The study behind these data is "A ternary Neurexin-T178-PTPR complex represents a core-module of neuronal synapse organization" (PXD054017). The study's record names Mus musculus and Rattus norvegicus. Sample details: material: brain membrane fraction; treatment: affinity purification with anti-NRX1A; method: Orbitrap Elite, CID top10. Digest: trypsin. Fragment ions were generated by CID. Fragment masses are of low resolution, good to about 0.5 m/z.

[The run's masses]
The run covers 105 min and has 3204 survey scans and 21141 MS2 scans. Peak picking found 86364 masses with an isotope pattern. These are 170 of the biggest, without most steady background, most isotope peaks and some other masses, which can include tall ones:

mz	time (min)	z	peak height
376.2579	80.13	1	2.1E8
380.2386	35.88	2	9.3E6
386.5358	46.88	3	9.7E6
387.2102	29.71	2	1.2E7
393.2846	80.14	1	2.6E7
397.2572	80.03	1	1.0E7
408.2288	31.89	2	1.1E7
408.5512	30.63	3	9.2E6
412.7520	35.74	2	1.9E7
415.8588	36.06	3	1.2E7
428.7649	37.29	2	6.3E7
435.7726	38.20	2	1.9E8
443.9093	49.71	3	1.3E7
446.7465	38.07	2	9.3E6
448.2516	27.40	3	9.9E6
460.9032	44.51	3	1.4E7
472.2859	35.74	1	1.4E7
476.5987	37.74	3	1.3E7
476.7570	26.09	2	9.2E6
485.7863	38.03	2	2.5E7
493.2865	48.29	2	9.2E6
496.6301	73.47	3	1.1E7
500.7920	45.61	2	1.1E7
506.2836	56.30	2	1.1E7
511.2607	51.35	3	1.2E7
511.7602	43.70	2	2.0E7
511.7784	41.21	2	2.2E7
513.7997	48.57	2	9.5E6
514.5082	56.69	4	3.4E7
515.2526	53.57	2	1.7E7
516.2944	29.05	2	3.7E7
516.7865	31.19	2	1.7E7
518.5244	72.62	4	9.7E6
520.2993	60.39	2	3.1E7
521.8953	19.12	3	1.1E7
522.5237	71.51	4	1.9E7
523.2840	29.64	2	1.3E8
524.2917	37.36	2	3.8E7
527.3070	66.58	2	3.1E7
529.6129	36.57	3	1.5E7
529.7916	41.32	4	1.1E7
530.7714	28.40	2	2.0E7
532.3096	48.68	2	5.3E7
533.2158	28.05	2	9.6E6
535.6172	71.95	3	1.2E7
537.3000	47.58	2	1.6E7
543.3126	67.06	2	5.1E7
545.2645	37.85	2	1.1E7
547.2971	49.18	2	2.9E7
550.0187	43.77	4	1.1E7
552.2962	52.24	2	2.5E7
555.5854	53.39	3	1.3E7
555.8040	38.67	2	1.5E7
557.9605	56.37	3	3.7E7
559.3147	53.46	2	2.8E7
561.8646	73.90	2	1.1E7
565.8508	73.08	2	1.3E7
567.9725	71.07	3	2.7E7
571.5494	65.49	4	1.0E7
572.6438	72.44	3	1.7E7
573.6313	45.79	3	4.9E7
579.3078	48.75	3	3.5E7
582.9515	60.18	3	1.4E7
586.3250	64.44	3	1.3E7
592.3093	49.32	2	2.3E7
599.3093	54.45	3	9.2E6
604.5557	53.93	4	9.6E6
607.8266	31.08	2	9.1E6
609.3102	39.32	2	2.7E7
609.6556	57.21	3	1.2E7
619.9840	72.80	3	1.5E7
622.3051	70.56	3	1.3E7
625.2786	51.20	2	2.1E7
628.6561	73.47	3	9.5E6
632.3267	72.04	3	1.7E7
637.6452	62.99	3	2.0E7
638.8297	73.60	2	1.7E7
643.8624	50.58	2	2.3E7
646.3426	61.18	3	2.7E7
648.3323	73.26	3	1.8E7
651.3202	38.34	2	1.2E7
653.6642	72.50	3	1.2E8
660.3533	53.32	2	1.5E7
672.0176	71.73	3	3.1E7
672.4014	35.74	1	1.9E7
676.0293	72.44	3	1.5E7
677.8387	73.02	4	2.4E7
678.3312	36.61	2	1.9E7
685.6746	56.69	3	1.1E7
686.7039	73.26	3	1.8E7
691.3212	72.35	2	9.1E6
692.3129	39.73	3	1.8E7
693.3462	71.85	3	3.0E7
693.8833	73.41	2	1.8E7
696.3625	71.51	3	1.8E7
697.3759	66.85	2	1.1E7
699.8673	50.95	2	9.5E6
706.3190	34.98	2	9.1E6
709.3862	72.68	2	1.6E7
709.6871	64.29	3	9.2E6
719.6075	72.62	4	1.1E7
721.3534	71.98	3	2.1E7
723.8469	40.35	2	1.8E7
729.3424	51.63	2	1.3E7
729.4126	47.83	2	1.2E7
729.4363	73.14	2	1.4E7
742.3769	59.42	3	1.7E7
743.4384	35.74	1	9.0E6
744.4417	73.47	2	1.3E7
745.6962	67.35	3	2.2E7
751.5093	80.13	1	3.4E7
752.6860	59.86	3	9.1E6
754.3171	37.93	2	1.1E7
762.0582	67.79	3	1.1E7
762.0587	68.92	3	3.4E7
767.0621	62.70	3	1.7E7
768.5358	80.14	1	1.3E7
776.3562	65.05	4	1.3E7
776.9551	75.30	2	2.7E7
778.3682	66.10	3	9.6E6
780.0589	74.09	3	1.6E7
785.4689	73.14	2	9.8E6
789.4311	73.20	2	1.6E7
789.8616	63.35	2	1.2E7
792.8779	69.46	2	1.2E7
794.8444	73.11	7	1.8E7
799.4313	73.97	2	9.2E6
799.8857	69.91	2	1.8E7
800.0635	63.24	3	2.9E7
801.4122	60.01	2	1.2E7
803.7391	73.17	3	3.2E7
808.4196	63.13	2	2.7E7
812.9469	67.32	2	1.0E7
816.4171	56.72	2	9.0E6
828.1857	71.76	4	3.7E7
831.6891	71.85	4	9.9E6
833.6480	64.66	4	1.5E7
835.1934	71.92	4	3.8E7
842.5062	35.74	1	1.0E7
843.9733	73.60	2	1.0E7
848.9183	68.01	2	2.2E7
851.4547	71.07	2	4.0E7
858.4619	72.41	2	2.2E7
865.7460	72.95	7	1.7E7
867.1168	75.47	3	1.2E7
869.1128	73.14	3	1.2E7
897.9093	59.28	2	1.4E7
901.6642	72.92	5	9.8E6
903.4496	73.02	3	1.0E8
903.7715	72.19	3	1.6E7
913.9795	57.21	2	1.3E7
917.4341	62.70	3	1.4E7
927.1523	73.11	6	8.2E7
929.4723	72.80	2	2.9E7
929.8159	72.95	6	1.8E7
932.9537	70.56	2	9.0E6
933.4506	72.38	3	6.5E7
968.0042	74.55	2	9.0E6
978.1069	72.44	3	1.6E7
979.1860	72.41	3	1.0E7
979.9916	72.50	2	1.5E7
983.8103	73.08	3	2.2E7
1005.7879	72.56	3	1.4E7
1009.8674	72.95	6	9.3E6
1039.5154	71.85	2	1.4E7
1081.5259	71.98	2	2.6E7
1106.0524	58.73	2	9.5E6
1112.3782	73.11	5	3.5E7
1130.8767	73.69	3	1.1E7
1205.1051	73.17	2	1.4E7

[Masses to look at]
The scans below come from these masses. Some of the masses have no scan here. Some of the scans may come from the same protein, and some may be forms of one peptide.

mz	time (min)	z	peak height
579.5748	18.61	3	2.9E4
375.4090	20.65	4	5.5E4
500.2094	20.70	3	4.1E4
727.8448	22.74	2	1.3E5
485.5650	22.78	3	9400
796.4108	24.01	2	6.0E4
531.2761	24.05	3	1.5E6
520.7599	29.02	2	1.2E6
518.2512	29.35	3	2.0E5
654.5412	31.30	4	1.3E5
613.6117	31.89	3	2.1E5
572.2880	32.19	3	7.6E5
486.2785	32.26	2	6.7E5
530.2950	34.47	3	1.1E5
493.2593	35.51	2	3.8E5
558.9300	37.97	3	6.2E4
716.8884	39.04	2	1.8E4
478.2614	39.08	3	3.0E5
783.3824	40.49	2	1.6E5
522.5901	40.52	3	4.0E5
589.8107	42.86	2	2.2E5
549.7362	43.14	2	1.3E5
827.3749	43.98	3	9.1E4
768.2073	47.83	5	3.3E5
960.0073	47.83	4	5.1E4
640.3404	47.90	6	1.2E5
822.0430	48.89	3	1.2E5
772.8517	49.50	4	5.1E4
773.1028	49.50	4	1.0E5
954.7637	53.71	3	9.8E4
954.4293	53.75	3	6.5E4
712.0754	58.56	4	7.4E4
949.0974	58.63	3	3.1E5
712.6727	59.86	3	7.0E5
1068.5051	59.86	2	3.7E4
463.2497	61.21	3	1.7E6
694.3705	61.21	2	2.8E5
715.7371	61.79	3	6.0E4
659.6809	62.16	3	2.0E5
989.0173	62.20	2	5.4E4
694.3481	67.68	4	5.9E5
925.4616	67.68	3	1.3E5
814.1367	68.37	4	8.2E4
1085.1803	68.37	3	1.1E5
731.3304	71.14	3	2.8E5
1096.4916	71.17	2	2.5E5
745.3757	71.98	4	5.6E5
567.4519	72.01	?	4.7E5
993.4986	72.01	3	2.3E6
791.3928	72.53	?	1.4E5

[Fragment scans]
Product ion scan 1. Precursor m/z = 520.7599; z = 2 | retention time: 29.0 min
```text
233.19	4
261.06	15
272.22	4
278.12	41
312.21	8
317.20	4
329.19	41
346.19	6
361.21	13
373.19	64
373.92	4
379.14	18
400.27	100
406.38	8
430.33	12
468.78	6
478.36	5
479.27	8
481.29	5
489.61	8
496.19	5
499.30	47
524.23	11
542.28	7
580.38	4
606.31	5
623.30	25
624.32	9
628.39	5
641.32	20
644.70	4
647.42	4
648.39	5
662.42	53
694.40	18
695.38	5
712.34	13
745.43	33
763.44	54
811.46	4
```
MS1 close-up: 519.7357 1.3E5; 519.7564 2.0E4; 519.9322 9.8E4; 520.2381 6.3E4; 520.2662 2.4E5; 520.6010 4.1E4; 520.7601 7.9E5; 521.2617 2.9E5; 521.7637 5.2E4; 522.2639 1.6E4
Possible sequences:
  YNTYVAPGR | 99%
Labelled peaks: y3 +PGR at 329.19; y4 +A at 400.27; y5 +V at 499.30; y6 +Y at 662.42; y7 +T at 763.44; b2 +YN at 278.12; b3 +T at 379.14; b4 +Y at 542.28; b5 +V at 641.32; b6 +A at 712.34; y3-NH3 at 312.21; y5-H2O at 481.29; y8-H2O 2+ at 430.33; b2-NH3 at 261.06; b3-H2O at 361.21; b4-H2O at 524.23; b5-H2O at 623.30; b6-H2O at 694.40

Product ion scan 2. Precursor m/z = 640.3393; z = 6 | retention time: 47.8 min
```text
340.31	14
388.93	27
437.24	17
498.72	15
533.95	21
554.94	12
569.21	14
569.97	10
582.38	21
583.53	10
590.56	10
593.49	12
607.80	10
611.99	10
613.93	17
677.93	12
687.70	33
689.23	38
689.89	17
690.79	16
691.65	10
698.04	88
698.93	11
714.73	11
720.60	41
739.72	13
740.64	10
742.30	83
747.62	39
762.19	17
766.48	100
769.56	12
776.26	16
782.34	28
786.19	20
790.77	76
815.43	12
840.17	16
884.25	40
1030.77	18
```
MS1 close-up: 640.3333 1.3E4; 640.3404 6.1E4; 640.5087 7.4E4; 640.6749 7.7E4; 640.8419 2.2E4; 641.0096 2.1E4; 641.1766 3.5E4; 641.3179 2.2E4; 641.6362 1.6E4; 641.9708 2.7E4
Possible sequences:
  TNRPLPPPPSQRPAEQPPVVGQVQEAPSIGLNNSHK | 90%
Labelled peaks: y7 at 769.56; y10 2+ +PSI at 533.95; y13 2+ +QEA at 698.04; y14 2+ +V at 747.62; y16 2+ +GQ at 840.17; b5 at 582.38; b6 2+ +P at 340.31; b7 2+ +P at 388.93; b8 2+ +P at 437.24; b11 2+ +PSQ at 593.49; b16 2+ at 884.25; b19 2+ +PPV at 1030.77; b19 3+ at 687.70; b20 3+ +V at 720.60; b21 3+ +G at 739.72; b22 3+ +Q at 782.34; b23 3+ +V at 815.43; b7 or b22-H2O 3+ at 776.26; b5 13C at 583.53

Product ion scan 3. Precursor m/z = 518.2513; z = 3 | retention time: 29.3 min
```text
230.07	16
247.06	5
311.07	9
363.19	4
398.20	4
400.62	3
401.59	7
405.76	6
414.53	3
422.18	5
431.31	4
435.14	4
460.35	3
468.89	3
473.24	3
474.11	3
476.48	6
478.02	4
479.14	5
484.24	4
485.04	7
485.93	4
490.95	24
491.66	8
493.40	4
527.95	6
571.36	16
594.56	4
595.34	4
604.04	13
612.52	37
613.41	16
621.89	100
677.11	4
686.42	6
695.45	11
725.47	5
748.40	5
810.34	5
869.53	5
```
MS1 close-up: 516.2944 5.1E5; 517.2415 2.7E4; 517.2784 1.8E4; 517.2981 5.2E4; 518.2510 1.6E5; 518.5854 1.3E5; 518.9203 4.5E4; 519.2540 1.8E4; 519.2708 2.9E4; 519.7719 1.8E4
Possible sequences:
  YM[+15.9949]TSGQGSLTLNHK | 99%
Labelled peaks: y3 +NHK at 398.20; y5 +TL at 612.52; y6 +L at 725.47; y8 +GS at 869.53; y10 2+ +GQ at 527.95; y11 2+ +S at 571.36; y12 2+ +T at 621.89; b2 +YM[+15.9949] at 311.07; y4-H2O at 493.40; y5-NH3 at 595.34; b8-H2O at 810.34; y5 13C at 613.41

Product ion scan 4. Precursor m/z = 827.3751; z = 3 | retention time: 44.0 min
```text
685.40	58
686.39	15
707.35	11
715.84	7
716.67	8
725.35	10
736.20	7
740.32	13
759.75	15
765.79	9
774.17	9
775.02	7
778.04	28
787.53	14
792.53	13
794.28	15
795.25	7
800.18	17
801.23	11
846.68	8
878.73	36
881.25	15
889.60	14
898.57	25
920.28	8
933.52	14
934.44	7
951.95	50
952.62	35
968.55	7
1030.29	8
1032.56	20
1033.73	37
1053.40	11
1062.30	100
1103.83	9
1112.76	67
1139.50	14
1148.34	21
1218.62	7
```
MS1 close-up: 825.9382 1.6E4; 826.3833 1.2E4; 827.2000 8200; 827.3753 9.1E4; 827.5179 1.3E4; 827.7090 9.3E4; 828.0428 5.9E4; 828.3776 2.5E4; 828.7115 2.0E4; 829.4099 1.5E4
Possible sequences:
  ANATGYFSGNDHNVVTM[+15.9949]PPTADGK | 90%
Labelled peaks: y7 at 685.40; y9 +TM[+15.9949] at 933.52; y10 +V at 1032.56; y17 2+ at 878.73; y18 2+ +F at 951.95; y19 2+ +Y at 1033.73; y20 2+ +G at 1062.30; y21 2+ +T at 1112.76; y22 2+ +A at 1148.34; b7 at 725.35; b17 2+ at 898.57; b7-H2O at 707.35; b12-NH3 at 1218.62; b14-H2O 2+ at 715.84; b17-H2O 2+ at 889.60; y7 13C at 686.39; y9 13C at 934.44

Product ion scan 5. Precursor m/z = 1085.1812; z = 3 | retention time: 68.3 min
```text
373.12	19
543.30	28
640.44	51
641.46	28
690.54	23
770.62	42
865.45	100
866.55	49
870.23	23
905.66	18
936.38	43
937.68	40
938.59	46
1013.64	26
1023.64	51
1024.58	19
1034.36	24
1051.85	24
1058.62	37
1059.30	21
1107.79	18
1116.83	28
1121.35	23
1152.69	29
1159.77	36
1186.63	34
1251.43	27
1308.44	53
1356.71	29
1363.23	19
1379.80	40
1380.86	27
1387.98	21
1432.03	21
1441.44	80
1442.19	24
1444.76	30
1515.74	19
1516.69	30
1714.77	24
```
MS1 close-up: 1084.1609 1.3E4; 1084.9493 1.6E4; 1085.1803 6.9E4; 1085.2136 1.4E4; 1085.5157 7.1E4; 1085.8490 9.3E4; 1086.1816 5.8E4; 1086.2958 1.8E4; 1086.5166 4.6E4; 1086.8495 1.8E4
Possible sequences:
  AMGDPAPIFLSDGTAAAQC[+57.0215]PMGASAPQPGLPEK | 90%
Labelled peaks: y6 at 640.44; y8 +PQ at 865.45; y10 +SA at 1023.64; y14 at 1379.80; y14 2+ at 690.54; y15 2+ +C[+57.0215] at 770.62; y17 2+ +AQ at 870.23; y18 2+ +A at 905.66; y23 2+ at 1121.35; y25 2+ +FL at 1251.43; b10 at 1013.64; b15 at 1444.76; b16 +A at 1515.74; b18 +AQ at 1714.77; b21 2+ +C[+57.0215]PM at 1051.85; b24 2+ +GAS at 1159.77; b30 2+ at 1441.44; b6 or y5 at 543.30; y6 13C at 641.46; y8 13C at 866.55; y10 13C at 1024.58; y14 13C at 1380.86

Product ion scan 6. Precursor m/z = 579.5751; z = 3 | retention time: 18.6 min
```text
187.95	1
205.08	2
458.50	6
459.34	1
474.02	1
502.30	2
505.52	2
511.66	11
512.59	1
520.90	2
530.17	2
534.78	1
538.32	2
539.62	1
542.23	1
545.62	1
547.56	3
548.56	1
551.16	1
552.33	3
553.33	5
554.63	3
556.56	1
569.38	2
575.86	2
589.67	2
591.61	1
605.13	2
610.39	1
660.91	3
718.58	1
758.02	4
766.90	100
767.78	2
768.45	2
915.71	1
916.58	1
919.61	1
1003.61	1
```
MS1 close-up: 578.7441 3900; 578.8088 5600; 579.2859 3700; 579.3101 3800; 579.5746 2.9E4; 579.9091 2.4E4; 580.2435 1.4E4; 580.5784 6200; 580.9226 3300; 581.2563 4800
Possible sequences:
  GM[+15.9949]PDTSEPSNYHNSGK | 99%
Labelled peaks: y9 2+ at 502.30; y12 2+ +TSE at 660.91; y14 2+ +PD at 766.90; y14 3+ at 511.66; b2 +GM[+15.9949] at 205.08; y14-H2O 2+ at 758.02

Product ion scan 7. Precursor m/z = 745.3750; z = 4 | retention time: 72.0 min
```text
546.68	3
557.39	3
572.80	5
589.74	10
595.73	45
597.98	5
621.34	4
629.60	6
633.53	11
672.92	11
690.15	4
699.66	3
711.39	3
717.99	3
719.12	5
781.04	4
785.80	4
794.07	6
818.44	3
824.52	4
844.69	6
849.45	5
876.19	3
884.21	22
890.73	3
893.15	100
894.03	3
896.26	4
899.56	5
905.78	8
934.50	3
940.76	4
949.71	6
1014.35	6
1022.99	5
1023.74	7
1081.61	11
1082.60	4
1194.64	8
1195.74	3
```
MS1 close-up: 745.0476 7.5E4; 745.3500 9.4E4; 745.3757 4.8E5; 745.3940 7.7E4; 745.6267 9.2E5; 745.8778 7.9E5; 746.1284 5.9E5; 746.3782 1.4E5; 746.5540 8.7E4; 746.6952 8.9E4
Possible sequences:
  TYATALGQGAFLPTELSLPHPDTQIHAE | 90%
Labelled peaks: y12 2+ at 672.92; y14 2+ +EL at 794.07; y15 2+ +T at 844.69; y16 2+ +P at 893.15; y16 3+ at 595.73; y17 2+ +L at 949.71; y17 3+ at 633.53; y18 2+ +F at 1022.99; y26 3+ at 905.78; b6 at 621.34; b10 at 934.50; b11 +F at 1081.61; b12 +L at 1194.64; y16-H2O 2+ at 884.21; y16-H2O 3+ at 589.74; b11 13C at 1082.60; b12 13C at 1195.74

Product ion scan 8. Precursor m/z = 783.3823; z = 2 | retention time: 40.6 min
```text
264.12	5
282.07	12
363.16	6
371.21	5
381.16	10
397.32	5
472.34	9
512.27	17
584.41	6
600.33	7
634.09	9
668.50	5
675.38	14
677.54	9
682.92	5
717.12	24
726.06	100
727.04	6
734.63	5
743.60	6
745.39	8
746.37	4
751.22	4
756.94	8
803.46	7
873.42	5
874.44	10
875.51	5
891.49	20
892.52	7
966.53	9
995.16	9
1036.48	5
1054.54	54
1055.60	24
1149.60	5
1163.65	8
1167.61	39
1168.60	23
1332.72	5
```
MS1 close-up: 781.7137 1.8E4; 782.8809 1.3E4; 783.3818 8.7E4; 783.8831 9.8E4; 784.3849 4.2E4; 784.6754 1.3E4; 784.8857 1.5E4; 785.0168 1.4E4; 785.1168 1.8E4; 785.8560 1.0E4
Possible sequences:
  DPSVLYQYQTHSK | 99%
Labelled peaks: y4 at 472.34; y5 +Q at 600.33; y7 +QY at 891.49; y8 +Y at 1054.54; y9 +L at 1167.61; y9 2+ at 584.41; y10 2+ +V at 634.09; y11 2+ +S at 677.54; y12 2+ +P at 726.06; b5 at 512.27; b6 +Y at 675.38; b7 +Q at 803.46; b8 +Y at 966.53; b11 +QTH at 1332.72; y6-H2O at 745.39; y7-H2O at 873.42; y7-NH3 at 874.44; y8-H2O at 1036.48; y9-H2O at 1149.60; y11-H2O 2+ at 668.50; y12-H2O 2+ at 717.12; b3-H2O at 282.07; b4-H2O at 381.16; y7-NH3 13C at 875.51; y7 13C at 892.52; y8 13C at 1055.60; y9 13C at 1168.60

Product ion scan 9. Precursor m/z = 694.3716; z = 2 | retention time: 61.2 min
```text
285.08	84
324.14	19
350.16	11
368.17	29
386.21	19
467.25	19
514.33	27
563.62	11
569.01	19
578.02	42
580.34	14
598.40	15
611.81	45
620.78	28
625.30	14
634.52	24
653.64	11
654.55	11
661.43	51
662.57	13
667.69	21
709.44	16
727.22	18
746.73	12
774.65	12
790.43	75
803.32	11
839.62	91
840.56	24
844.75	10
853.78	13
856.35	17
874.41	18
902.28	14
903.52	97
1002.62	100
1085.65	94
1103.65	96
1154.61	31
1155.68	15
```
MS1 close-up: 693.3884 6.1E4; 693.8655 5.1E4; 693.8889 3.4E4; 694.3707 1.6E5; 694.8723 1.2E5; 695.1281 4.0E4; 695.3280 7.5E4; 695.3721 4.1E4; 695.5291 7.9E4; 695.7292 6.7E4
Possible sequences:
  FHTVIEFPLER | 99%
Labelled peaks: y4 at 514.33; y5 +F at 661.43; y6 +E at 790.43; y7 +I at 903.52; y8 +V at 1002.62; y9 +T at 1103.65; y10 2+ +H at 620.78; b2 +FH at 285.08; b3 +T at 386.21; b5 +VI at 598.40; b7 +EF at 874.41; b3-H2O at 368.17; b4-H2O at 467.25; b5-H2O at 580.34; b6-H2O at 709.44; y5 13C at 662.57

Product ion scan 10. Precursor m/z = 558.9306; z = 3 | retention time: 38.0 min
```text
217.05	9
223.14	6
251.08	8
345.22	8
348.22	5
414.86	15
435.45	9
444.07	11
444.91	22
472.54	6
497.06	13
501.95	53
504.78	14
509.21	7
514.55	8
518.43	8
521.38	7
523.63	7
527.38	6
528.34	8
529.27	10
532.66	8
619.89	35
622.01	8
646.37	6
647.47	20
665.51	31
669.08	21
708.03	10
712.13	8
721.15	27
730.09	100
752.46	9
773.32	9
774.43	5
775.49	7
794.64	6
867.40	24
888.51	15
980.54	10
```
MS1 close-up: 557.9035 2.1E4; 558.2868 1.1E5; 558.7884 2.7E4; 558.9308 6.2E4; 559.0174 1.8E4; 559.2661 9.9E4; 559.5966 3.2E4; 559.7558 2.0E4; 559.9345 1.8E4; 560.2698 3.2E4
Possible sequences:
  SEESLTSLHAVDGDSK | 99%
Labelled peaks: y5 at 521.38; y6 +V at 619.89; y8 2+ +HA at 414.86; y10 2+ +SL at 514.55; y12 2+ +LT at 622.01; y13 2+ +S at 665.51; y13 3+ at 444.07; y14 2+ +E at 730.09; y15 2+ +E at 794.64; b6 at 647.47

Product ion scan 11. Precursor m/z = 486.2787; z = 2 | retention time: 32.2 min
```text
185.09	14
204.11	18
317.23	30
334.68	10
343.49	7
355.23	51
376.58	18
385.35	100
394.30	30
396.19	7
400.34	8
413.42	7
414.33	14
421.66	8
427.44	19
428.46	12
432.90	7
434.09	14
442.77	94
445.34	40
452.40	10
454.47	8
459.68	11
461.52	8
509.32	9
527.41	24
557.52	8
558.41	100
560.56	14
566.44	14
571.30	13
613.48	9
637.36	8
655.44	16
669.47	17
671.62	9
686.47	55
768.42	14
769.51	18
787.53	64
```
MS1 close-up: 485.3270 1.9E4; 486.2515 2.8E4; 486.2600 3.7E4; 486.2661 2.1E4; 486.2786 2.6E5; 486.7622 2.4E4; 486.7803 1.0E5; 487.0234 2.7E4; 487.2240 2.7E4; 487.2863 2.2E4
Possible sequences:
  SPTQLQLGK | 99%
Labelled peaks: y2 +GK at 204.11; y3 +L at 317.23; y4 +Q at 445.34; y5 +L at 558.41; y6 +Q at 686.47; y7 +T at 787.53; y7 2+ at 394.30; y8 2+ +P at 442.77; b2 +SP at 185.09; b4 +TQ at 414.33; b5 +L at 527.41; b6 +Q at 655.44; b7 +L at 768.42; y6-NH3 at 669.47; y7-H2O at 769.51; b4-H2O at 396.19; b5-H2O at 509.32; b6-H2O at 637.36

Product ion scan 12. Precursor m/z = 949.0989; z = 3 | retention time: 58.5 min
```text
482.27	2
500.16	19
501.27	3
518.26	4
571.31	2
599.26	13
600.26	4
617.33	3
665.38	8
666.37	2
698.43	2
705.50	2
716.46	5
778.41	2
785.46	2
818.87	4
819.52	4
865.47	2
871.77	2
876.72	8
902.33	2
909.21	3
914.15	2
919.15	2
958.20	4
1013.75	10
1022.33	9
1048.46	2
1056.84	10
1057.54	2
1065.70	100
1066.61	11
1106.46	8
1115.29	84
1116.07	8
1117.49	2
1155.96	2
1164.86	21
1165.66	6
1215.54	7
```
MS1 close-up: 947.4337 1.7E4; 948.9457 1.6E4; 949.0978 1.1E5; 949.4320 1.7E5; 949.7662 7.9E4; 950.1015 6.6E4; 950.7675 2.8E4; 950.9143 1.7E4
Possible sequences:
  [-17.0265]-QSSMTVVSQYDNLEDYHSLPQHQR | 99%
Labelled peaks: y5 at 665.38; y6 +L at 778.41; y13 2+ at 818.87; y15 2+ +YD at 958.20; y16 2+ +Q at 1022.33; y17 2+ +S at 1065.70; y18 2+ +V at 1115.29; y19 2+ +V at 1164.86; b5 at 518.26; b6 +V at 617.33; b7 +V at 716.46; y16-NH3 2+ at 1013.75; b5-H2O at 500.16; b6-H2O at 599.26; y17-H2O 2+ or y17-NH3 2+ at 1056.84; y5 13C at 666.37

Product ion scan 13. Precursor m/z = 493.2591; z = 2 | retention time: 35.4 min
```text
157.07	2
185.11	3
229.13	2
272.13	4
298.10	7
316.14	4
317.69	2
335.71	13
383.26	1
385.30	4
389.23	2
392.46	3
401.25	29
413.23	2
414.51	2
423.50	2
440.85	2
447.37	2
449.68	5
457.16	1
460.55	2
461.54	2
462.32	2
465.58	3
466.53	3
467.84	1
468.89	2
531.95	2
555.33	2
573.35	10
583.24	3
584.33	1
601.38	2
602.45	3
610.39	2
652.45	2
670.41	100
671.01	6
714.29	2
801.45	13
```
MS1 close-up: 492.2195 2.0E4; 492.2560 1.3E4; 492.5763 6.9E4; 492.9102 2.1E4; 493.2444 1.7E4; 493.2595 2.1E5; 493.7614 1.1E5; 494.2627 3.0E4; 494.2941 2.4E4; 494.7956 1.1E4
Possible sequences:
  SPMPSTLPR | 99%
Labelled peaks: y2 +PR at 272.13; y3 +L at 385.30; y5 +ST at 573.35; y6 +P at 670.41; y6 2+ at 335.71; y7 +M at 801.45; y7 2+ at 401.25; y8 2+ +P at 449.68; b2 +SP at 185.11; b3 +M at 316.14; b4 +P at 413.23; b6 +ST at 601.38; b7 +L at 714.29; b3-H2O at 298.10; b6-H2O at 583.24

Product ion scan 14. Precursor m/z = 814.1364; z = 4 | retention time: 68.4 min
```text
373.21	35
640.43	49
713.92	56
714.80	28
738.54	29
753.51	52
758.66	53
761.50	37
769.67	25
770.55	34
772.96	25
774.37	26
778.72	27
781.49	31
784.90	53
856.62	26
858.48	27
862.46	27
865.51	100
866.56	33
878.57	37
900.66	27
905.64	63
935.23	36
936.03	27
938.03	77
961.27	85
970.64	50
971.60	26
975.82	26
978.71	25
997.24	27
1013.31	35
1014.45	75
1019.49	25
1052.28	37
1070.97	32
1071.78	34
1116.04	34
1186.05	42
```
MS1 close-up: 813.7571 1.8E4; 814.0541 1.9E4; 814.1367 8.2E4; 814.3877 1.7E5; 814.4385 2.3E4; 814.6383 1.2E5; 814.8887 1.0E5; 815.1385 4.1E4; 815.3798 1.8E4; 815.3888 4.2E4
The same neutral mass as scan 5, at another charge and at about the same time. Shared peaks include that scan's b21 2+, y6, y8, y15 2+ and y18 2+.
Possible sequences:
  AMGDPAPIFLSDGTAAAQC[+57.0215]PMGASAPQPGLPEK | 90%
Labelled peaks: y3 +PEK at 373.21; y6 +PGL at 640.43; y8 +PQ at 865.51; y15 2+ at 770.55; y18 2+ +AAQ at 905.64; b8 at 753.51; b9 +F at 900.66; b16 2+ at 758.66; b19 2+ +AQC[+57.0215] at 938.03; b21 2+ +PM at 1052.28; b23 2+ +GA at 1116.04; b17-H2O 2+ at 784.90; b22-H2O 2+ at 1071.78; b25-H2O 2+ at 1186.05; y8 13C at 866.56

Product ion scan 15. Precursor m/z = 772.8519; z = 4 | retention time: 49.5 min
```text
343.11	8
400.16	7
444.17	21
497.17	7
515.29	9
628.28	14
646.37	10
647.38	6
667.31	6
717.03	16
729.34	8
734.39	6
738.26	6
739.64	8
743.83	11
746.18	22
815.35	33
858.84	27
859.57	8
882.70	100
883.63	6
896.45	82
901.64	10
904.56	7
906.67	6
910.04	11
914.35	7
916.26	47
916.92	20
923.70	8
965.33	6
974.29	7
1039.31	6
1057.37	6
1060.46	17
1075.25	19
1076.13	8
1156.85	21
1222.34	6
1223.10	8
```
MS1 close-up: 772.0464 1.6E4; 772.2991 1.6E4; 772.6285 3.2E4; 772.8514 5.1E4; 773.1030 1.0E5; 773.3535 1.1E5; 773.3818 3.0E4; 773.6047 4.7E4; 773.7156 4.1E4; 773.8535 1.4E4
Possible sequences:
  DKAHHPLSGSPEENSSTATMAYMMATPAR | 90%
Labelled peaks: y3 +PAR at 343.11; y4 +T at 444.17; y5 +A at 515.29; y6 +M at 646.37; y17 2+ at 916.92; b7 2+ at 400.16; b18 2+ at 923.70; b19 2+ +T at 974.29; b20 2+ +M at 1039.31; b21 2+ +A at 1075.25; b21 3+ at 717.03; b22 2+ +Y at 1156.85; b23 2+ +M at 1222.34; b23 3+ at 815.35; b24 3+ +M at 858.84; b25 3+ +A at 882.70; b26 3+ +T at 916.26; y6-H2O at 628.28; b18-H2O 2+ at 914.35

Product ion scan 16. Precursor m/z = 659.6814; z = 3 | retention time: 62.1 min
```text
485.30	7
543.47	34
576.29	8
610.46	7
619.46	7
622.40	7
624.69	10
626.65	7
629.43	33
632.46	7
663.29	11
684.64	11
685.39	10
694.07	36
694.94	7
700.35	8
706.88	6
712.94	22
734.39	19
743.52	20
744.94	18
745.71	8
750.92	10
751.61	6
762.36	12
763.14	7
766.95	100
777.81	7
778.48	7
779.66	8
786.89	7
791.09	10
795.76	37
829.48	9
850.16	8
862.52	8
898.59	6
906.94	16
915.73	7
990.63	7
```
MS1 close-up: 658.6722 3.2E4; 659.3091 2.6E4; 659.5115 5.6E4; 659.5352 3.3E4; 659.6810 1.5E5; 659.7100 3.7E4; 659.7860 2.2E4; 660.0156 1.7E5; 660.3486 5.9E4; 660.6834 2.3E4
Possible sequences:
  M[+15.9949]LALALAESAQQASSQTLK | 99%
Labelled peaks: y5 at 576.29; y6 +S at 663.29; y7 +A at 734.39; y8 +Q at 862.52; y9 +Q at 990.63; y15 2+ at 766.95; b6 at 629.43; b7 +A at 700.35; b8 +E at 829.48; b12 2+ at 622.40; b15 2+ +ASS at 744.94; b10-H2O 2+ at 485.30

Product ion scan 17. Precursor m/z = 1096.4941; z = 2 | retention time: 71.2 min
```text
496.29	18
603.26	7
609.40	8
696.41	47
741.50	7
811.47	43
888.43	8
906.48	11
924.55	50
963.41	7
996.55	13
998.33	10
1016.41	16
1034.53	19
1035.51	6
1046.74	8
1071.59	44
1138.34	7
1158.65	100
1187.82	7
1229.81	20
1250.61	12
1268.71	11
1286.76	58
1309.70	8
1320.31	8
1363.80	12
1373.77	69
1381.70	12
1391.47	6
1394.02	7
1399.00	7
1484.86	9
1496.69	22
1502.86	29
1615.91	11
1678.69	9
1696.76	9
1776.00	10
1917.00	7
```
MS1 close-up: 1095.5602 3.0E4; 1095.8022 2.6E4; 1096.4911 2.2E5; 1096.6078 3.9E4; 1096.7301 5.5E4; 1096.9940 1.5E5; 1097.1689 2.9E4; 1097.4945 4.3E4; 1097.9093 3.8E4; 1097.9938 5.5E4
Possible sequences:
  AESEC[+57.0215]LESGASFLDSLGYTR | 99%
Labelled peaks: y4 at 496.29; y5 +L at 609.40; y6 +S at 696.41; y7 +D at 811.47; y8 +L at 924.55; y9 +F at 1071.59; y10 +S at 1158.65; y11 +A at 1229.81; y12 +G at 1286.76; y13 +S at 1373.77; y14 +E at 1502.86; y15 +L at 1615.91; y16 +C[+57.0215] at 1776.00; y18 2+ +SE at 996.55; b8 at 906.48; b9 +G at 963.41; b10 +A at 1034.53; b13 +SFL at 1381.70; b14 +D at 1496.69; b16 +SL at 1696.76; b18 +GY at 1917.00; y14-H2O at 1484.86; b8-H2O at 888.43; b10-H2O at 1016.41; b12-H2O at 1250.61; b13-H2O at 1363.80; b16-H2O at 1678.69; y12-H2O or b12 at 1268.71; b10 13C at 1035.51

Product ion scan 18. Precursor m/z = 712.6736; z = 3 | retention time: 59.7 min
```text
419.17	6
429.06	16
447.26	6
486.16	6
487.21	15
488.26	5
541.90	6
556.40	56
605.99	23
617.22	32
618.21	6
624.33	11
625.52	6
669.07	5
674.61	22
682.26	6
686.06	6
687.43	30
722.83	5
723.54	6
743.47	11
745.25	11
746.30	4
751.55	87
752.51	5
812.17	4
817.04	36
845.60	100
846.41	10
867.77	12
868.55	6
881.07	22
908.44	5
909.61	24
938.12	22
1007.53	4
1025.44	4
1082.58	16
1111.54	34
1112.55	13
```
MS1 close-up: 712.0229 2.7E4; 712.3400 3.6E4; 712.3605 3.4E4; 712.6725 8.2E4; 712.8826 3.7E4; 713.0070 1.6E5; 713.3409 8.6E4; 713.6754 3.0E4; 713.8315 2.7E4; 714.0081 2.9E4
Possible sequences:
  GGFGGAGMGAYVPSGFVHPQSR | 99%
Labelled peaks: y4 at 487.21; y5 +H at 624.33; y10 at 1111.54; y10 2+ at 556.40; y11 2+ +V at 605.99; y12 2+ +Y at 687.43; y13 2+ +A at 722.83; y14 2+ +G at 751.55; y15 2+ +M at 817.04; y16 2+ +G at 845.60; y17 2+ +A at 881.07; y18 2+ +G at 909.61; b6 at 447.26; b12 at 1025.44; b6-H2O at 429.06; b7-H2O at 486.16; b8-H2O at 617.22; b10-H2O at 745.25; b11-H2O at 908.44; a6 at 419.17; y19 2+ or b20 2+ at 938.12; y4 13C at 488.26; b8-H2O 13C at 618.21; b10-H2O 13C at 746.30; y10 13C at 1112.55

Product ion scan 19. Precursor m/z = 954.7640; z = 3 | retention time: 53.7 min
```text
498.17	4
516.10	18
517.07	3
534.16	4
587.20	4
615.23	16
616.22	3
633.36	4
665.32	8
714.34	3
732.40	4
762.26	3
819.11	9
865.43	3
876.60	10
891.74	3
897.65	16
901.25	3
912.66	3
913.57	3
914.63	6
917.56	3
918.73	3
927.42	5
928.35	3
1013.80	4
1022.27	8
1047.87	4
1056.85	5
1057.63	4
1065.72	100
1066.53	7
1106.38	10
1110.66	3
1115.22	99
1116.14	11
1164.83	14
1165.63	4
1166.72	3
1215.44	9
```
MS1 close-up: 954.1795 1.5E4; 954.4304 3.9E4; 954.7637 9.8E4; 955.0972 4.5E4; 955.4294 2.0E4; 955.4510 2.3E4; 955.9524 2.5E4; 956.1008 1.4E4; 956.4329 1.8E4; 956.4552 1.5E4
Relative to scan 12, this peptide measures about 17.00 Da heavier. Recurring here: that scan's y5, y13 2+, y16 2+, y17 2+, y18 2+ and y19 2+.
Possible sequences:
  QSSMTVVSQYDNLEDYHSLPQHQR | 90%
Labelled peaks: y5 at 665.32; y7 +SL at 865.43; y13 2+ at 819.11; y14 2+ +D at 876.60; y16 2+ +QY at 1022.27; y17 2+ +S at 1065.72; y18 2+ +V at 1115.22; y19 2+ +V at 1164.83; y20 2+ +T at 1215.44; y18-H2O 2+ or y18-NH3 2+ at 1106.38

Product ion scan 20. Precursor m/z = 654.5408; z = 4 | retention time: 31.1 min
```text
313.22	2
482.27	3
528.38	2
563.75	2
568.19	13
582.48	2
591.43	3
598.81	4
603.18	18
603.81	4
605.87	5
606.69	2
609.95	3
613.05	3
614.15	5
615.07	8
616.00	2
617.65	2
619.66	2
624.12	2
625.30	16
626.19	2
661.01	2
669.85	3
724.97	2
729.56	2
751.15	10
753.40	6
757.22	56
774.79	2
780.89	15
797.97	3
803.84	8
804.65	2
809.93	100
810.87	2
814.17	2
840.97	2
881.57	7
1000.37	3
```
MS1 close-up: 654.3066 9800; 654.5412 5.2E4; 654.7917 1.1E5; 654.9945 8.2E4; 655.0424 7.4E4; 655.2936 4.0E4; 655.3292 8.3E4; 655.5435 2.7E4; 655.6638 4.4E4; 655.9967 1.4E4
Possible sequences:
  STSAPLTDSEKSDDHGSFPEDHAGK | 90%
Labelled peaks: y7 at 753.40; y11 2+ at 591.43; y21 3+ at 757.22; y22 3+ +A at 780.89; y23 3+ +S at 809.93; b12 2+ at 603.18; y21-H2O 3+ at 751.15; y23-H2O 3+ at 803.84

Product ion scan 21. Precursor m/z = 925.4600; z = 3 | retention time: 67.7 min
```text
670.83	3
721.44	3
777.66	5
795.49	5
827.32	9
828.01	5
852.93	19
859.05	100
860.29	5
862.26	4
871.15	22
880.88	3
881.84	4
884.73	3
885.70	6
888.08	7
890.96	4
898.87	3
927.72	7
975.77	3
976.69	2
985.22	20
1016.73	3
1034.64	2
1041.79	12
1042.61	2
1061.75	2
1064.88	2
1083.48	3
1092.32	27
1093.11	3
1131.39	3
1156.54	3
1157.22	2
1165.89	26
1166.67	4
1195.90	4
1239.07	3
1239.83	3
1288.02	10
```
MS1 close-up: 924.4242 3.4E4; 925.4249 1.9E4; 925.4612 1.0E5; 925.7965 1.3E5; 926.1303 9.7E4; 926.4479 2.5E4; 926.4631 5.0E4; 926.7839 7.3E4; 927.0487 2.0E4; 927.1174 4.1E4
Possible sequences:
  LSPFFTLDLSPTDDKSSKPSSFTEK | 90%
Labelled peaks: y7 at 795.49; y12 2+ at 670.83; y15 2+ +PTD at 827.32; y16 2+ +S at 871.15; y18 2+ +DL at 985.22; y19 2+ +L at 1041.79; y20 2+ +T at 1092.32; y21 2+ +F at 1165.89; y22 2+ +F at 1239.07; y23 2+ +P at 1288.02; y23 3+ at 859.05; b9 at 1034.64; y23-H2O 3+ at 852.93

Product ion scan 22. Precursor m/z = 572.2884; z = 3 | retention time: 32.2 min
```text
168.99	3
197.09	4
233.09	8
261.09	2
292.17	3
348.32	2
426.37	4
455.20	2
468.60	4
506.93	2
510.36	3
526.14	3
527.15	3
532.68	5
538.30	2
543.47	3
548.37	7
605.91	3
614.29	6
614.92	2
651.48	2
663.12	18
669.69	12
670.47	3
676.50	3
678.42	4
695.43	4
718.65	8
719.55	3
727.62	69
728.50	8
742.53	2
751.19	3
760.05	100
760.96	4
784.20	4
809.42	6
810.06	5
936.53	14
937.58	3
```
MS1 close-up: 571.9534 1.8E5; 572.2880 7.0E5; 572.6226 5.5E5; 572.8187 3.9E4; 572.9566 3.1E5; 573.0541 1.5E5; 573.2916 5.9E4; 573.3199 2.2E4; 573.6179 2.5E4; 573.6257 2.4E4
Possible sequences:
  PVYQYKPYQSSQAR | 99%
Labelled peaks: y5 at 548.37; y6 +Q at 676.50; y8 +PY at 936.53; y10 2+ +YK at 614.29; y11 2+ +Q at 678.42; y12 2+ +Y at 760.05; y13 2+ +V at 809.42; b2 +PV at 197.09; b5 +YQY at 651.48; y11-H2O 2+ at 669.69; y8 13C at 937.58

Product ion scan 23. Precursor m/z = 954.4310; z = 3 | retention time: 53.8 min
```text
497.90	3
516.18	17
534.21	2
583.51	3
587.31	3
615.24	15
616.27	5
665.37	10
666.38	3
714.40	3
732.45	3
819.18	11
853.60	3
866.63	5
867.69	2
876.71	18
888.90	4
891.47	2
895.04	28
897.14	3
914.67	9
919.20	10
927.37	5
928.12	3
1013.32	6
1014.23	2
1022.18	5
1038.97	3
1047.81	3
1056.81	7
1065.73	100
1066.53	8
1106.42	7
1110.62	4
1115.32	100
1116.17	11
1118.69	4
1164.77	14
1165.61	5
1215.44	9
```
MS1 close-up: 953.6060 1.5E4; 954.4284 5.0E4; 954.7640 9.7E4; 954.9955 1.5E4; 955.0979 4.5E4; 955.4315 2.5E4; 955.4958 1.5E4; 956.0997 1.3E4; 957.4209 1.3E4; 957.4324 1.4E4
Against scan 12, this peptide measures about 16.00 Da heavier. Recurring here: that scan's y5, y16 2+, y17 2+, y18 2+ and y19 2+. Moved by the same mass: that scan's b5 to 534.21, b7 to 732.45.
Possible sequences:
  [-17.0265]-QSSM[+15.9949]TVVSQYDNLEDYHSLPQHQR | 90%
Labelled peaks: y5 at 665.37; y9 2+ at 583.51; y14 2+ at 876.71; y16 2+ +QY at 1022.18; y17 2+ +S at 1065.73; y18 2+ +V at 1115.32; y19 2+ +V at 1164.77; y20 2+ +T at 1215.44; b5 at 534.21; b7 +VV at 732.45; b10 +SQY at 1110.62; b5-H2O at 516.18; b6-H2O at 615.24; b7-H2O at 714.40; y13 2+ or b8 at 819.18; y5 13C at 666.38

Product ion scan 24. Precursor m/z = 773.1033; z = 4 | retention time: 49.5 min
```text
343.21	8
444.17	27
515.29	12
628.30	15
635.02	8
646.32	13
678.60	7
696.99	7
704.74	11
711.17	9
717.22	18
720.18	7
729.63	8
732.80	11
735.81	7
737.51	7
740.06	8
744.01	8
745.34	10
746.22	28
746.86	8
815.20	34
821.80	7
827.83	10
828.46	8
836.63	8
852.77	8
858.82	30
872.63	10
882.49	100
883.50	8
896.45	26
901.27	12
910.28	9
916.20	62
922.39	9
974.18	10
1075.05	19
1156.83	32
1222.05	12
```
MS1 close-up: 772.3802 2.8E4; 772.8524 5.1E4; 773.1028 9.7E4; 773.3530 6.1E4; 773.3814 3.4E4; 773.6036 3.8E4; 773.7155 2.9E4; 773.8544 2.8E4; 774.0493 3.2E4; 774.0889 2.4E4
Possible sequences:
  DKAHHPLSGSPEENSSTATMAYMMATPAR selected as M+1 | 90%
Labelled peaks: y3 +PAR at 343.21; y4 +T at 444.17; y5 +A at 515.29; y6 +M at 646.32; b19 2+ at 974.18; b21 2+ +MA at 1075.05; b21 3+ at 717.22; b22 2+ +Y at 1156.83; b23 2+ +M at 1222.05; b23 3+ at 815.20; b24 3+ +M at 858.82; b25 3+ +A at 882.49; b26 3+ +T at 916.20; y6-H2O at 628.30; y8-H2O at 922.39; b16-H2O 2+ at 828.46; y16 2+ or b24-H2O 3+ at 852.77

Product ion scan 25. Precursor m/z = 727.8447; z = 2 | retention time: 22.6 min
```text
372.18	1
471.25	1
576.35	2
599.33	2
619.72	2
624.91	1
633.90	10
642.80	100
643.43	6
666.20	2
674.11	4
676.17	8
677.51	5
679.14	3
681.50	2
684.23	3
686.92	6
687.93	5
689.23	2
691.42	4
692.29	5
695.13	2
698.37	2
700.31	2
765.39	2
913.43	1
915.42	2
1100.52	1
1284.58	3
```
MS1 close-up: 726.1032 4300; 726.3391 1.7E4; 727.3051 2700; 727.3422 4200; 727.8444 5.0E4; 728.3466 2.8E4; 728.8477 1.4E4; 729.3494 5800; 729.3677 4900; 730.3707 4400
Possible sequences:
  AVPSGQSQTGAVTHD | 99%
Labelled peaks: y3 +THD at 372.18; y4 +V at 471.25; y7 +TGA at 700.31; y9 +SQ at 915.42; y13 at 1284.58; y13 2+ at 642.80; y14 2+ +V at 692.29; b10 at 913.43; y13-H2O 2+ at 633.90

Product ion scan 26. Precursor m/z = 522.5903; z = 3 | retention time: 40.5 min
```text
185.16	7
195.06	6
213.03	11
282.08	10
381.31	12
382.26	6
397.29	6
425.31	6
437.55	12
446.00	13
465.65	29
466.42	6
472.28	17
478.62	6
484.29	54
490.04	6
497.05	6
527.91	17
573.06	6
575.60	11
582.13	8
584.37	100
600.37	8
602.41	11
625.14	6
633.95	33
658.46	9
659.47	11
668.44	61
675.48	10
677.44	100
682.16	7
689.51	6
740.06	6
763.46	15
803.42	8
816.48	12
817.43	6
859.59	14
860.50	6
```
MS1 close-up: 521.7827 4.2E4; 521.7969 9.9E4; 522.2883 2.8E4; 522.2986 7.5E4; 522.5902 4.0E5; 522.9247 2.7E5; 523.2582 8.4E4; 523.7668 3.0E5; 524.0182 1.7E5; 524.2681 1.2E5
Same neutral mass as scan 8, in a different charge state and at about the same time. Recurring here: that scan's b6, b7, y4, y5, y9 2+, y10 2+ and y11 2+.
Possible sequences:
  DPSVLYQYQTHSK | 99%
Labelled peaks: y4 at 472.28; y5 +Q at 600.37; y6 +Y at 763.46; y8 2+ +YQ at 527.91; y9 2+ +L at 584.37; y10 2+ +V at 633.95; y11 2+ +S at 677.44; b2 +DP at 213.03; b6 at 675.48; b7 +Q at 803.42; y11-H2O 2+ at 668.44; b2-H2O at 195.06; b3-H2O at 282.08; b4-H2O at 381.31; a2 at 185.16

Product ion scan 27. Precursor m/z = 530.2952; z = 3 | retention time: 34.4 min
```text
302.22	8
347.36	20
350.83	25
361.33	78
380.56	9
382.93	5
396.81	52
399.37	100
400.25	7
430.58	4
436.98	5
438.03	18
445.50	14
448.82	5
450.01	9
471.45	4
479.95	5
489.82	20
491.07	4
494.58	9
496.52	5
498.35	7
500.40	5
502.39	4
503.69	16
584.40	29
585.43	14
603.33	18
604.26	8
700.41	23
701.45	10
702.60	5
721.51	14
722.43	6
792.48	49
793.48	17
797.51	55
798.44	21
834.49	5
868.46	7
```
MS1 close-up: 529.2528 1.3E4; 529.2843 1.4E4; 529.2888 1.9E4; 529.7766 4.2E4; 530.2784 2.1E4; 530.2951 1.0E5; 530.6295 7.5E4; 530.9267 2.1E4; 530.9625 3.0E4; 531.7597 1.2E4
Possible sequences:
  RVQSLHAPPPSMIR | 99%
Labelled peaks: y5 at 603.33; y5 2+ at 302.22; y6 +P at 700.41; y6 2+ at 350.83; y7 +P at 797.51; y7 2+ at 399.37; y8 +A at 868.46; y9 2+ +H at 503.69; b4 at 471.45; b5 +L at 584.40; b6 +H at 721.51; b6 2+ at 361.33; b7 +A at 792.48; b7 2+ at 396.81; b8 2+ or y12 3+ at 445.50; b5 13C at 585.43; y5 13C at 604.26; y6 13C at 701.45; b6 13C at 722.43; b7 13C at 793.48; y7 13C at 798.44

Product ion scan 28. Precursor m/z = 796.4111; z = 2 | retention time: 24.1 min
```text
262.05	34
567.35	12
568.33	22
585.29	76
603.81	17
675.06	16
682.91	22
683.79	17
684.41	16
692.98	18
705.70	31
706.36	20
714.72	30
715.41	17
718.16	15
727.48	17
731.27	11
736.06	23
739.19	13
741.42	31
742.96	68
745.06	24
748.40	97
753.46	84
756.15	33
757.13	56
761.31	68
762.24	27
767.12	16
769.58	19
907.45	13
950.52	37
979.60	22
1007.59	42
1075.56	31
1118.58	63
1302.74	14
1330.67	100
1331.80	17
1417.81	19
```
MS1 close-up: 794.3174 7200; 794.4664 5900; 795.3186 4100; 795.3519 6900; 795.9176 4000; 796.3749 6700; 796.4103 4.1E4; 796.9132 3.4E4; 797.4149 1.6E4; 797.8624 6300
Possible sequences:
  VQGTAPAPERPPESR | 99%
Labelled peaks: y2 +SR at 262.05; y5 +PPE at 585.29; y6 +R at 741.42; y11 2+ at 603.81; y13 2+ +GT at 682.91; b10 at 1007.59; b13 +PPE at 1330.67; b14 +S at 1417.81; y5-H2O at 567.35; y8-NH3 at 950.52; y10-NH3 at 1118.58; y10 2+ or y5-NH3 at 568.33; b13 13C at 1331.80

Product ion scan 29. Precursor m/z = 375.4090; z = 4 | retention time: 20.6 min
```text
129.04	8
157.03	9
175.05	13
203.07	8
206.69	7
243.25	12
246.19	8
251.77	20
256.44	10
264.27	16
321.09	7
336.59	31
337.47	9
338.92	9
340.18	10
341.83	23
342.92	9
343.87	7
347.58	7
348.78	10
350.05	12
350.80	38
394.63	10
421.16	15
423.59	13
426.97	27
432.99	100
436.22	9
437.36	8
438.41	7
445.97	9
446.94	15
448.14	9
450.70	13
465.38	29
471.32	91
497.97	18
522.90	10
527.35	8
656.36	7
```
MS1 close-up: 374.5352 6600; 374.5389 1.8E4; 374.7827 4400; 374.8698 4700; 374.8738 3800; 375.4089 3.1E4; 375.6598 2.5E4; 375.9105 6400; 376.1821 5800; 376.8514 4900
Possible sequences:
  SDDHGSFPEDHAGK | 99%
Labelled peaks: y4 2+ at 206.69; y5 +D at 527.35; y5 2+ at 264.27; y6 +E at 656.36; y8 2+ +FP at 450.70; y10 2+ +GS at 522.90; y11 3+ +H at 394.63; y13 3+ +DD at 471.32; b2 +SD at 203.07; a2 at 175.05; y12 3+ or b12 3+ at 432.99

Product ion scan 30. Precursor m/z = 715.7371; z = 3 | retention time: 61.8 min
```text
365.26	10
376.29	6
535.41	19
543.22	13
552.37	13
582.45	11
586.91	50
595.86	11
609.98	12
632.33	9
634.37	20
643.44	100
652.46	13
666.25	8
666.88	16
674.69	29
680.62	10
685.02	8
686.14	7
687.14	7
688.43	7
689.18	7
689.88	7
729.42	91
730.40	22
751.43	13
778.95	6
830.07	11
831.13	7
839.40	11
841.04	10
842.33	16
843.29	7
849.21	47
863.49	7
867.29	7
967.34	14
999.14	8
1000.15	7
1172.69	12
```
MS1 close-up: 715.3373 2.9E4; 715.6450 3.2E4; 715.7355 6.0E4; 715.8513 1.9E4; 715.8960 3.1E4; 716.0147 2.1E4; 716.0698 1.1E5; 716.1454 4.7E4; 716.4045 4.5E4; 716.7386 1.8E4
Possible sequences:
  PPQDPVPVSSVSLIPPPPPPK | 90%
Labelled peaks: y5 at 535.41; y6 +P at 632.33; y7 +P at 729.42; y7 2+ at 365.26; y8 +I at 842.33; b6 at 634.37; b11 2+ at 552.37; b12 2+ +S at 595.86; b13 2+ +L at 652.46; b11-H2O 2+ at 543.22; b12-H2O 2+ at 586.91; b13-H2O 2+ at 643.44; y7 13C at 730.40; y8 13C at 843.29

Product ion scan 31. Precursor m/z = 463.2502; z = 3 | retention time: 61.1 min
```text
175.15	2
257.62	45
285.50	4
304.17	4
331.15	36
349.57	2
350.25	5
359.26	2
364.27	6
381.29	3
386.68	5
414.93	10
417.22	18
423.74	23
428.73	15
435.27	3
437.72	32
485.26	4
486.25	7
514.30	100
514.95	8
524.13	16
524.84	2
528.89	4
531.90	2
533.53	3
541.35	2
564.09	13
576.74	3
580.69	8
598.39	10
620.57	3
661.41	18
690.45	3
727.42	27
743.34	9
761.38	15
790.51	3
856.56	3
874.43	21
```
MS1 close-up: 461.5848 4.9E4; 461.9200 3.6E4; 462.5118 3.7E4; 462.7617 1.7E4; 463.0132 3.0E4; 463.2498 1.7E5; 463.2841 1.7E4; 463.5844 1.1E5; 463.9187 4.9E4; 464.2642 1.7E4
The same neutral mass as scan 9, at another charge and at about the same time. Shared peaks include scan 9's b5, b7, y4, y5 and y6.
Possible sequences:
  FHTVIEFPLER | 99%
Labelled peaks: y1 +R at 175.15; y2 +E at 304.17; y3 +L at 417.22; y4 +P at 514.30; y4 2+ at 257.62; y5 +F at 661.41; y5 2+ at 331.15; y6 +E at 790.51; b4 at 485.26; b5 +I at 598.39; b6 +E at 727.42; b6 2+ at 364.27; b7 +F at 874.43; b7 2+ at 437.72; b8 2+ +P at 486.25; b7-H2O at 856.56; b7-H2O 2+ at 428.73

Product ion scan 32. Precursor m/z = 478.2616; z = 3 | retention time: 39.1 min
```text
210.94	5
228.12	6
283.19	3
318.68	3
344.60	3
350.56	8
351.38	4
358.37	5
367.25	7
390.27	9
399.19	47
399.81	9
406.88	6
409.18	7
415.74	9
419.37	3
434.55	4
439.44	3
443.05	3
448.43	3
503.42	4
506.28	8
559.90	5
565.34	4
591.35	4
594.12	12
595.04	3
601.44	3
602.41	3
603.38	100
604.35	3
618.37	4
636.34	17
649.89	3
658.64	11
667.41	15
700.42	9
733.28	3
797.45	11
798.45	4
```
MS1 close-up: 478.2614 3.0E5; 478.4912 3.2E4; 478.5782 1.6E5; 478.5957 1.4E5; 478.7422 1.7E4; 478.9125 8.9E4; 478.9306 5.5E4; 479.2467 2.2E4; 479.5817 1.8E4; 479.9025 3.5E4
Against scan 27, this peptide measures about 156.10 Da lighter. Shared peaks include that scan's y5, y6, y6 2+, y7, y7 2+ and y9 2+. Shifted by that mass, divided by the ion's charge: scan 27's b6 to 565.34 (b5 here), b6 2+ to 283.19 (b5 2+ here), b7 to 636.34 (b6 here), b7 2+ to 318.68 (b6 2+ here).
Possible sequences:
  VQSLHAPPPSMIR | 99%
Labelled peaks: y3 +MIR at 419.37; y4 +S at 506.28; y5 +P at 603.38; y6 +P at 700.42; y6 2+ at 350.56; y7 +P at 797.45; y7 2+ at 399.19; y9 2+ +HA at 503.42; y10 2+ +L at 559.90; y12 2+ +QS at 667.41; b2 +VQ at 228.12; b5 +SLH at 565.34; b5 2+ at 283.19; b6 +A at 636.34; b6 2+ at 318.68; b7 2+ +P at 367.25; b8 2+ +P at 415.74; y7-H2O 2+ at 390.27; b6-H2O at 618.37; y5 13C at 604.35; y7 13C at 798.45

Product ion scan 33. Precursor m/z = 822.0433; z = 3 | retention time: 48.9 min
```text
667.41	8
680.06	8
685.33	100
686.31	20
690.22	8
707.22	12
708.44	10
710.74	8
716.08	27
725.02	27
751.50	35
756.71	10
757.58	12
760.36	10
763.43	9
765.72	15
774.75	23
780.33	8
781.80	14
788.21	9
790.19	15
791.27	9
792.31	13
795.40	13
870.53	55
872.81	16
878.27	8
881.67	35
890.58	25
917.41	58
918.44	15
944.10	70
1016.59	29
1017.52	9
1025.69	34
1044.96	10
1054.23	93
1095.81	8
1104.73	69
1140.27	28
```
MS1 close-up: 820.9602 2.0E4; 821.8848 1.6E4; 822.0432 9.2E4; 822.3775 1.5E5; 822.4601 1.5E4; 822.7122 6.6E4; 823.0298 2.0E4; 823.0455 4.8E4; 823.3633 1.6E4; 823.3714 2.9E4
Against scan 4, the neutral mass is about 16.00 Da lighter. Recurring here: scan 4's y7. Moved by the same mass, divided by the ion's charge: that scan's b17 2+ to 890.58, y9 to 917.41, y17 2+ to 870.53, y18 2+ to 944.10, y19 2+ to 1025.69.
Possible sequences:
  ANATGYFSGNDHNVVTMPPTADGK | 90%
Labelled peaks: y7 at 685.33; y9 +TM at 917.41; y17 2+ at 870.53; y18 2+ +F at 944.10; y19 2+ +Y at 1025.69; y20 2+ +G at 1054.23; y21 2+ +T at 1104.73; y22 2+ +A at 1140.27; b14 2+ at 725.02; b17 2+ +VTM at 890.58; y7-H2O at 667.41; b7-H2O at 707.22; b8-NH3 at 795.40; y10 or y19-H2O 2+ at 1016.59; y7 13C at 686.31; y9 13C at 918.44

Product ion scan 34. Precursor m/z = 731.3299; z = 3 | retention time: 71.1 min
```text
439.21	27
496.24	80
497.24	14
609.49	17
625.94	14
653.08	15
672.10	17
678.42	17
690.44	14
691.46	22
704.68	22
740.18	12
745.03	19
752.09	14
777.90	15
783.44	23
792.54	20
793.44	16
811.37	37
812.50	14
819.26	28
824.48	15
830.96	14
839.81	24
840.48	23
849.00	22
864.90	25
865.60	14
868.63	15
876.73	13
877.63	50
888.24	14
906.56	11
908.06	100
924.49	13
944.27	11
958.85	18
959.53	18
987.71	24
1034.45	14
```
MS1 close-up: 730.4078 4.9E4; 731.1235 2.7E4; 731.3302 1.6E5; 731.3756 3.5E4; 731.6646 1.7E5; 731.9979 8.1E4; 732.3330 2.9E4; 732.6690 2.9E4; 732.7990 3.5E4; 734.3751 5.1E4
Same neutral mass as scan 17, at another charge and at about the same time. The peaks in common include scan 17's b10, y4, y7 and y8.
Possible sequences:
  AESEC[+57.0215]LESGASFLDSLGYTR | 99%
Labelled peaks: y3 +YTR at 439.21; y4 +G at 496.24; y7 +DSL at 811.37; y8 +L at 924.49; y14 2+ at 752.09; b7 at 819.26; b10 +SGA at 1034.45; b13 2+ +SFL at 691.46; b15 2+ +DS at 792.54; b16 2+ +L at 849.00; b17 2+ +G at 877.63; b18 2+ +Y at 958.85; b15-H2O 2+ at 783.44; b16-H2O 2+ at 839.81; y13-H2O 2+ or y6-H2O at 678.42; b8-H2O or y16 2+ at 888.24; y4 13C at 497.24; y7 13C at 812.50

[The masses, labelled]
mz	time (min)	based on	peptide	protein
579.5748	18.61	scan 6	GM[+15.9949]PDTSEPSNYHNSGK	Arhgap32
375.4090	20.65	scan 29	SDDHGSFPEDHAGK	Arhgap32
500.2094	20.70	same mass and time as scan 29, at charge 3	SDDHGSFPEDHAGK	Arhgap32
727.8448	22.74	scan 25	AVPSGQSQTGAVTHD	Arhgap32
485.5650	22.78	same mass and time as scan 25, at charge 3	AVPSGQSQTGAVTHD	Arhgap32
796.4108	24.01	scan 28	VQGTAPAPERPPESR	Arhgap32
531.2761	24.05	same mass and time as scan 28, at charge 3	VQGTAPAPERPPESR	Arhgap32
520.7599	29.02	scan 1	YNTYVAPGR	Arhgap32
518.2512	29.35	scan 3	YM[+15.9949]TSGQGSLTLNHK	Arhgap32
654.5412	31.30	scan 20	STSAPLTDSEKSDDHGSFPEDHAGK	Arhgap32
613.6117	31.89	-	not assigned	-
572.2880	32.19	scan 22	PVYQYKPYQSSQAR	Arhgap32
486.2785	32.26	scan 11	SPTQLQLGK	Arhgap32
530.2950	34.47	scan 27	RVQSLHAPPPSMIR	Arhgap32
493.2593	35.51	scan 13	SPMPSTLPR	Arhgap32
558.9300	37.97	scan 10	SEESLTSLHAVDGDSK	Arhgap32
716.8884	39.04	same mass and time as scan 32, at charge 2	VQSLHAPPPSMIR	Arhgap32
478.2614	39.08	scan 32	VQSLHAPPPSMIR	Arhgap32
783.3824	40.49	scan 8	DPSVLYQYQTHSK	Arhgap32
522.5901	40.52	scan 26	DPSVLYQYQTHSK	Arhgap32
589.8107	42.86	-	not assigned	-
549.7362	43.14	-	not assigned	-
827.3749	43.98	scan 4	ANATGYFSGNDHNVVTM[+15.9949]PPTADGK	Arhgap32
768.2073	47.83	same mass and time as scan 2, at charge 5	TNRPLPPPPSQRPAEQPPVVGQVQEAPSIGLNNSHK	Arhgap32
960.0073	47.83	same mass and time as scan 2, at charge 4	TNRPLPPPPSQRPAEQPPVVGQVQEAPSIGLNNSHK	Arhgap32
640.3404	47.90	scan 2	TNRPLPPPPSQRPAEQPPVVGQVQEAPSIGLNNSHK	Arhgap32
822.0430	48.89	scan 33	ANATGYFSGNDHNVVTMPPTADGK	Arhgap32
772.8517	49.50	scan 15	DKAHHPLSGSPEENSSTATMAYMMATPAR	Arhgap32
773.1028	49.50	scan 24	DKAHHPLSGSPEENSSTATMAYMMATPAR selected as M+1	Arhgap32
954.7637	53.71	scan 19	QSSMTVVSQYDNLEDYHSLPQHQR	Arhgap32
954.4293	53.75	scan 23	[-17.0265]-QSSM[+15.9949]TVVSQYDNLEDYHSLPQHQR	Arhgap32
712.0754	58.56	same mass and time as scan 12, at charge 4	[-17.0265]-QSSMTVVSQYDNLEDYHSLPQHQR	Arhgap32
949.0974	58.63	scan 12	[-17.0265]-QSSMTVVSQYDNLEDYHSLPQHQR	Arhgap32
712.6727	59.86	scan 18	GGFGGAGMGAYVPSGFVHPQSR	Arhgap32
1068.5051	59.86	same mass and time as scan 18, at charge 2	GGFGGAGMGAYVPSGFVHPQSR	Arhgap32
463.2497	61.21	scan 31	FHTVIEFPLER	Arhgap32
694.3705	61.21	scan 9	FHTVIEFPLER	Arhgap32
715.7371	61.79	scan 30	PPQDPVPVSSVSLIPPPPPPK	Arhgap32
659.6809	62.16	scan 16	M[+15.9949]LALALAESAQQASSQTLK	Arhgap32
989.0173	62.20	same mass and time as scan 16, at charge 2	M[+15.9949]LALALAESAQQASSQTLK	Arhgap32
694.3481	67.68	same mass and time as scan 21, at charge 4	LSPFFTLDLSPTDDKSSKPSSFTEK	Arhgap32
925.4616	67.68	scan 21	LSPFFTLDLSPTDDKSSKPSSFTEK	Arhgap32
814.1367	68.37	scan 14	AMGDPAPIFLSDGTAAAQC[+57.0215]PMGASAPQPGLPEK	Arhgap32
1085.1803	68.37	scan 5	AMGDPAPIFLSDGTAAAQC[+57.0215]PMGASAPQPGLPEK	Arhgap32
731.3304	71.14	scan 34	AESEC[+57.0215]LESGASFLDSLGYTR	Arhgap32
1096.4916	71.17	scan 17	AESEC[+57.0215]LESGASFLDSLGYTR	Arhgap32
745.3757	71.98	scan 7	TYATALGQGAFLPTELSLPHPDTQIHAE	Arhgap32
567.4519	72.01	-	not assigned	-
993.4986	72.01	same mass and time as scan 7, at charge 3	TYATALGQGAFLPTELSLPHPDTQIHAE	Arhgap32
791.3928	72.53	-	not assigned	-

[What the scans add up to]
- Scans 1, 2, 3, 4, 5, 6, 7, 8, 9, 10, 11, 12, 13, 14, 15, 16, 17, 18, 19, 20, 21, 22, 23, 24, 25, 26, 27, 28, 29, 30, 31, 32, 33 and 34: 26 peptides of Rho GTPase-activating protein 32 (Arhgap32, Q811P8). These scans cover residues 635-645, 706-721, 807-826, 862-886, 952-960, 1004-1039, 1044-1062, 1168-1192, 1237-1274, 1306-1389, 1537-1545, 1585-1598, 1619-1632, 1716-1739, 1913-1942, 2002-2014 and 2016-2089 of its 2089 residues.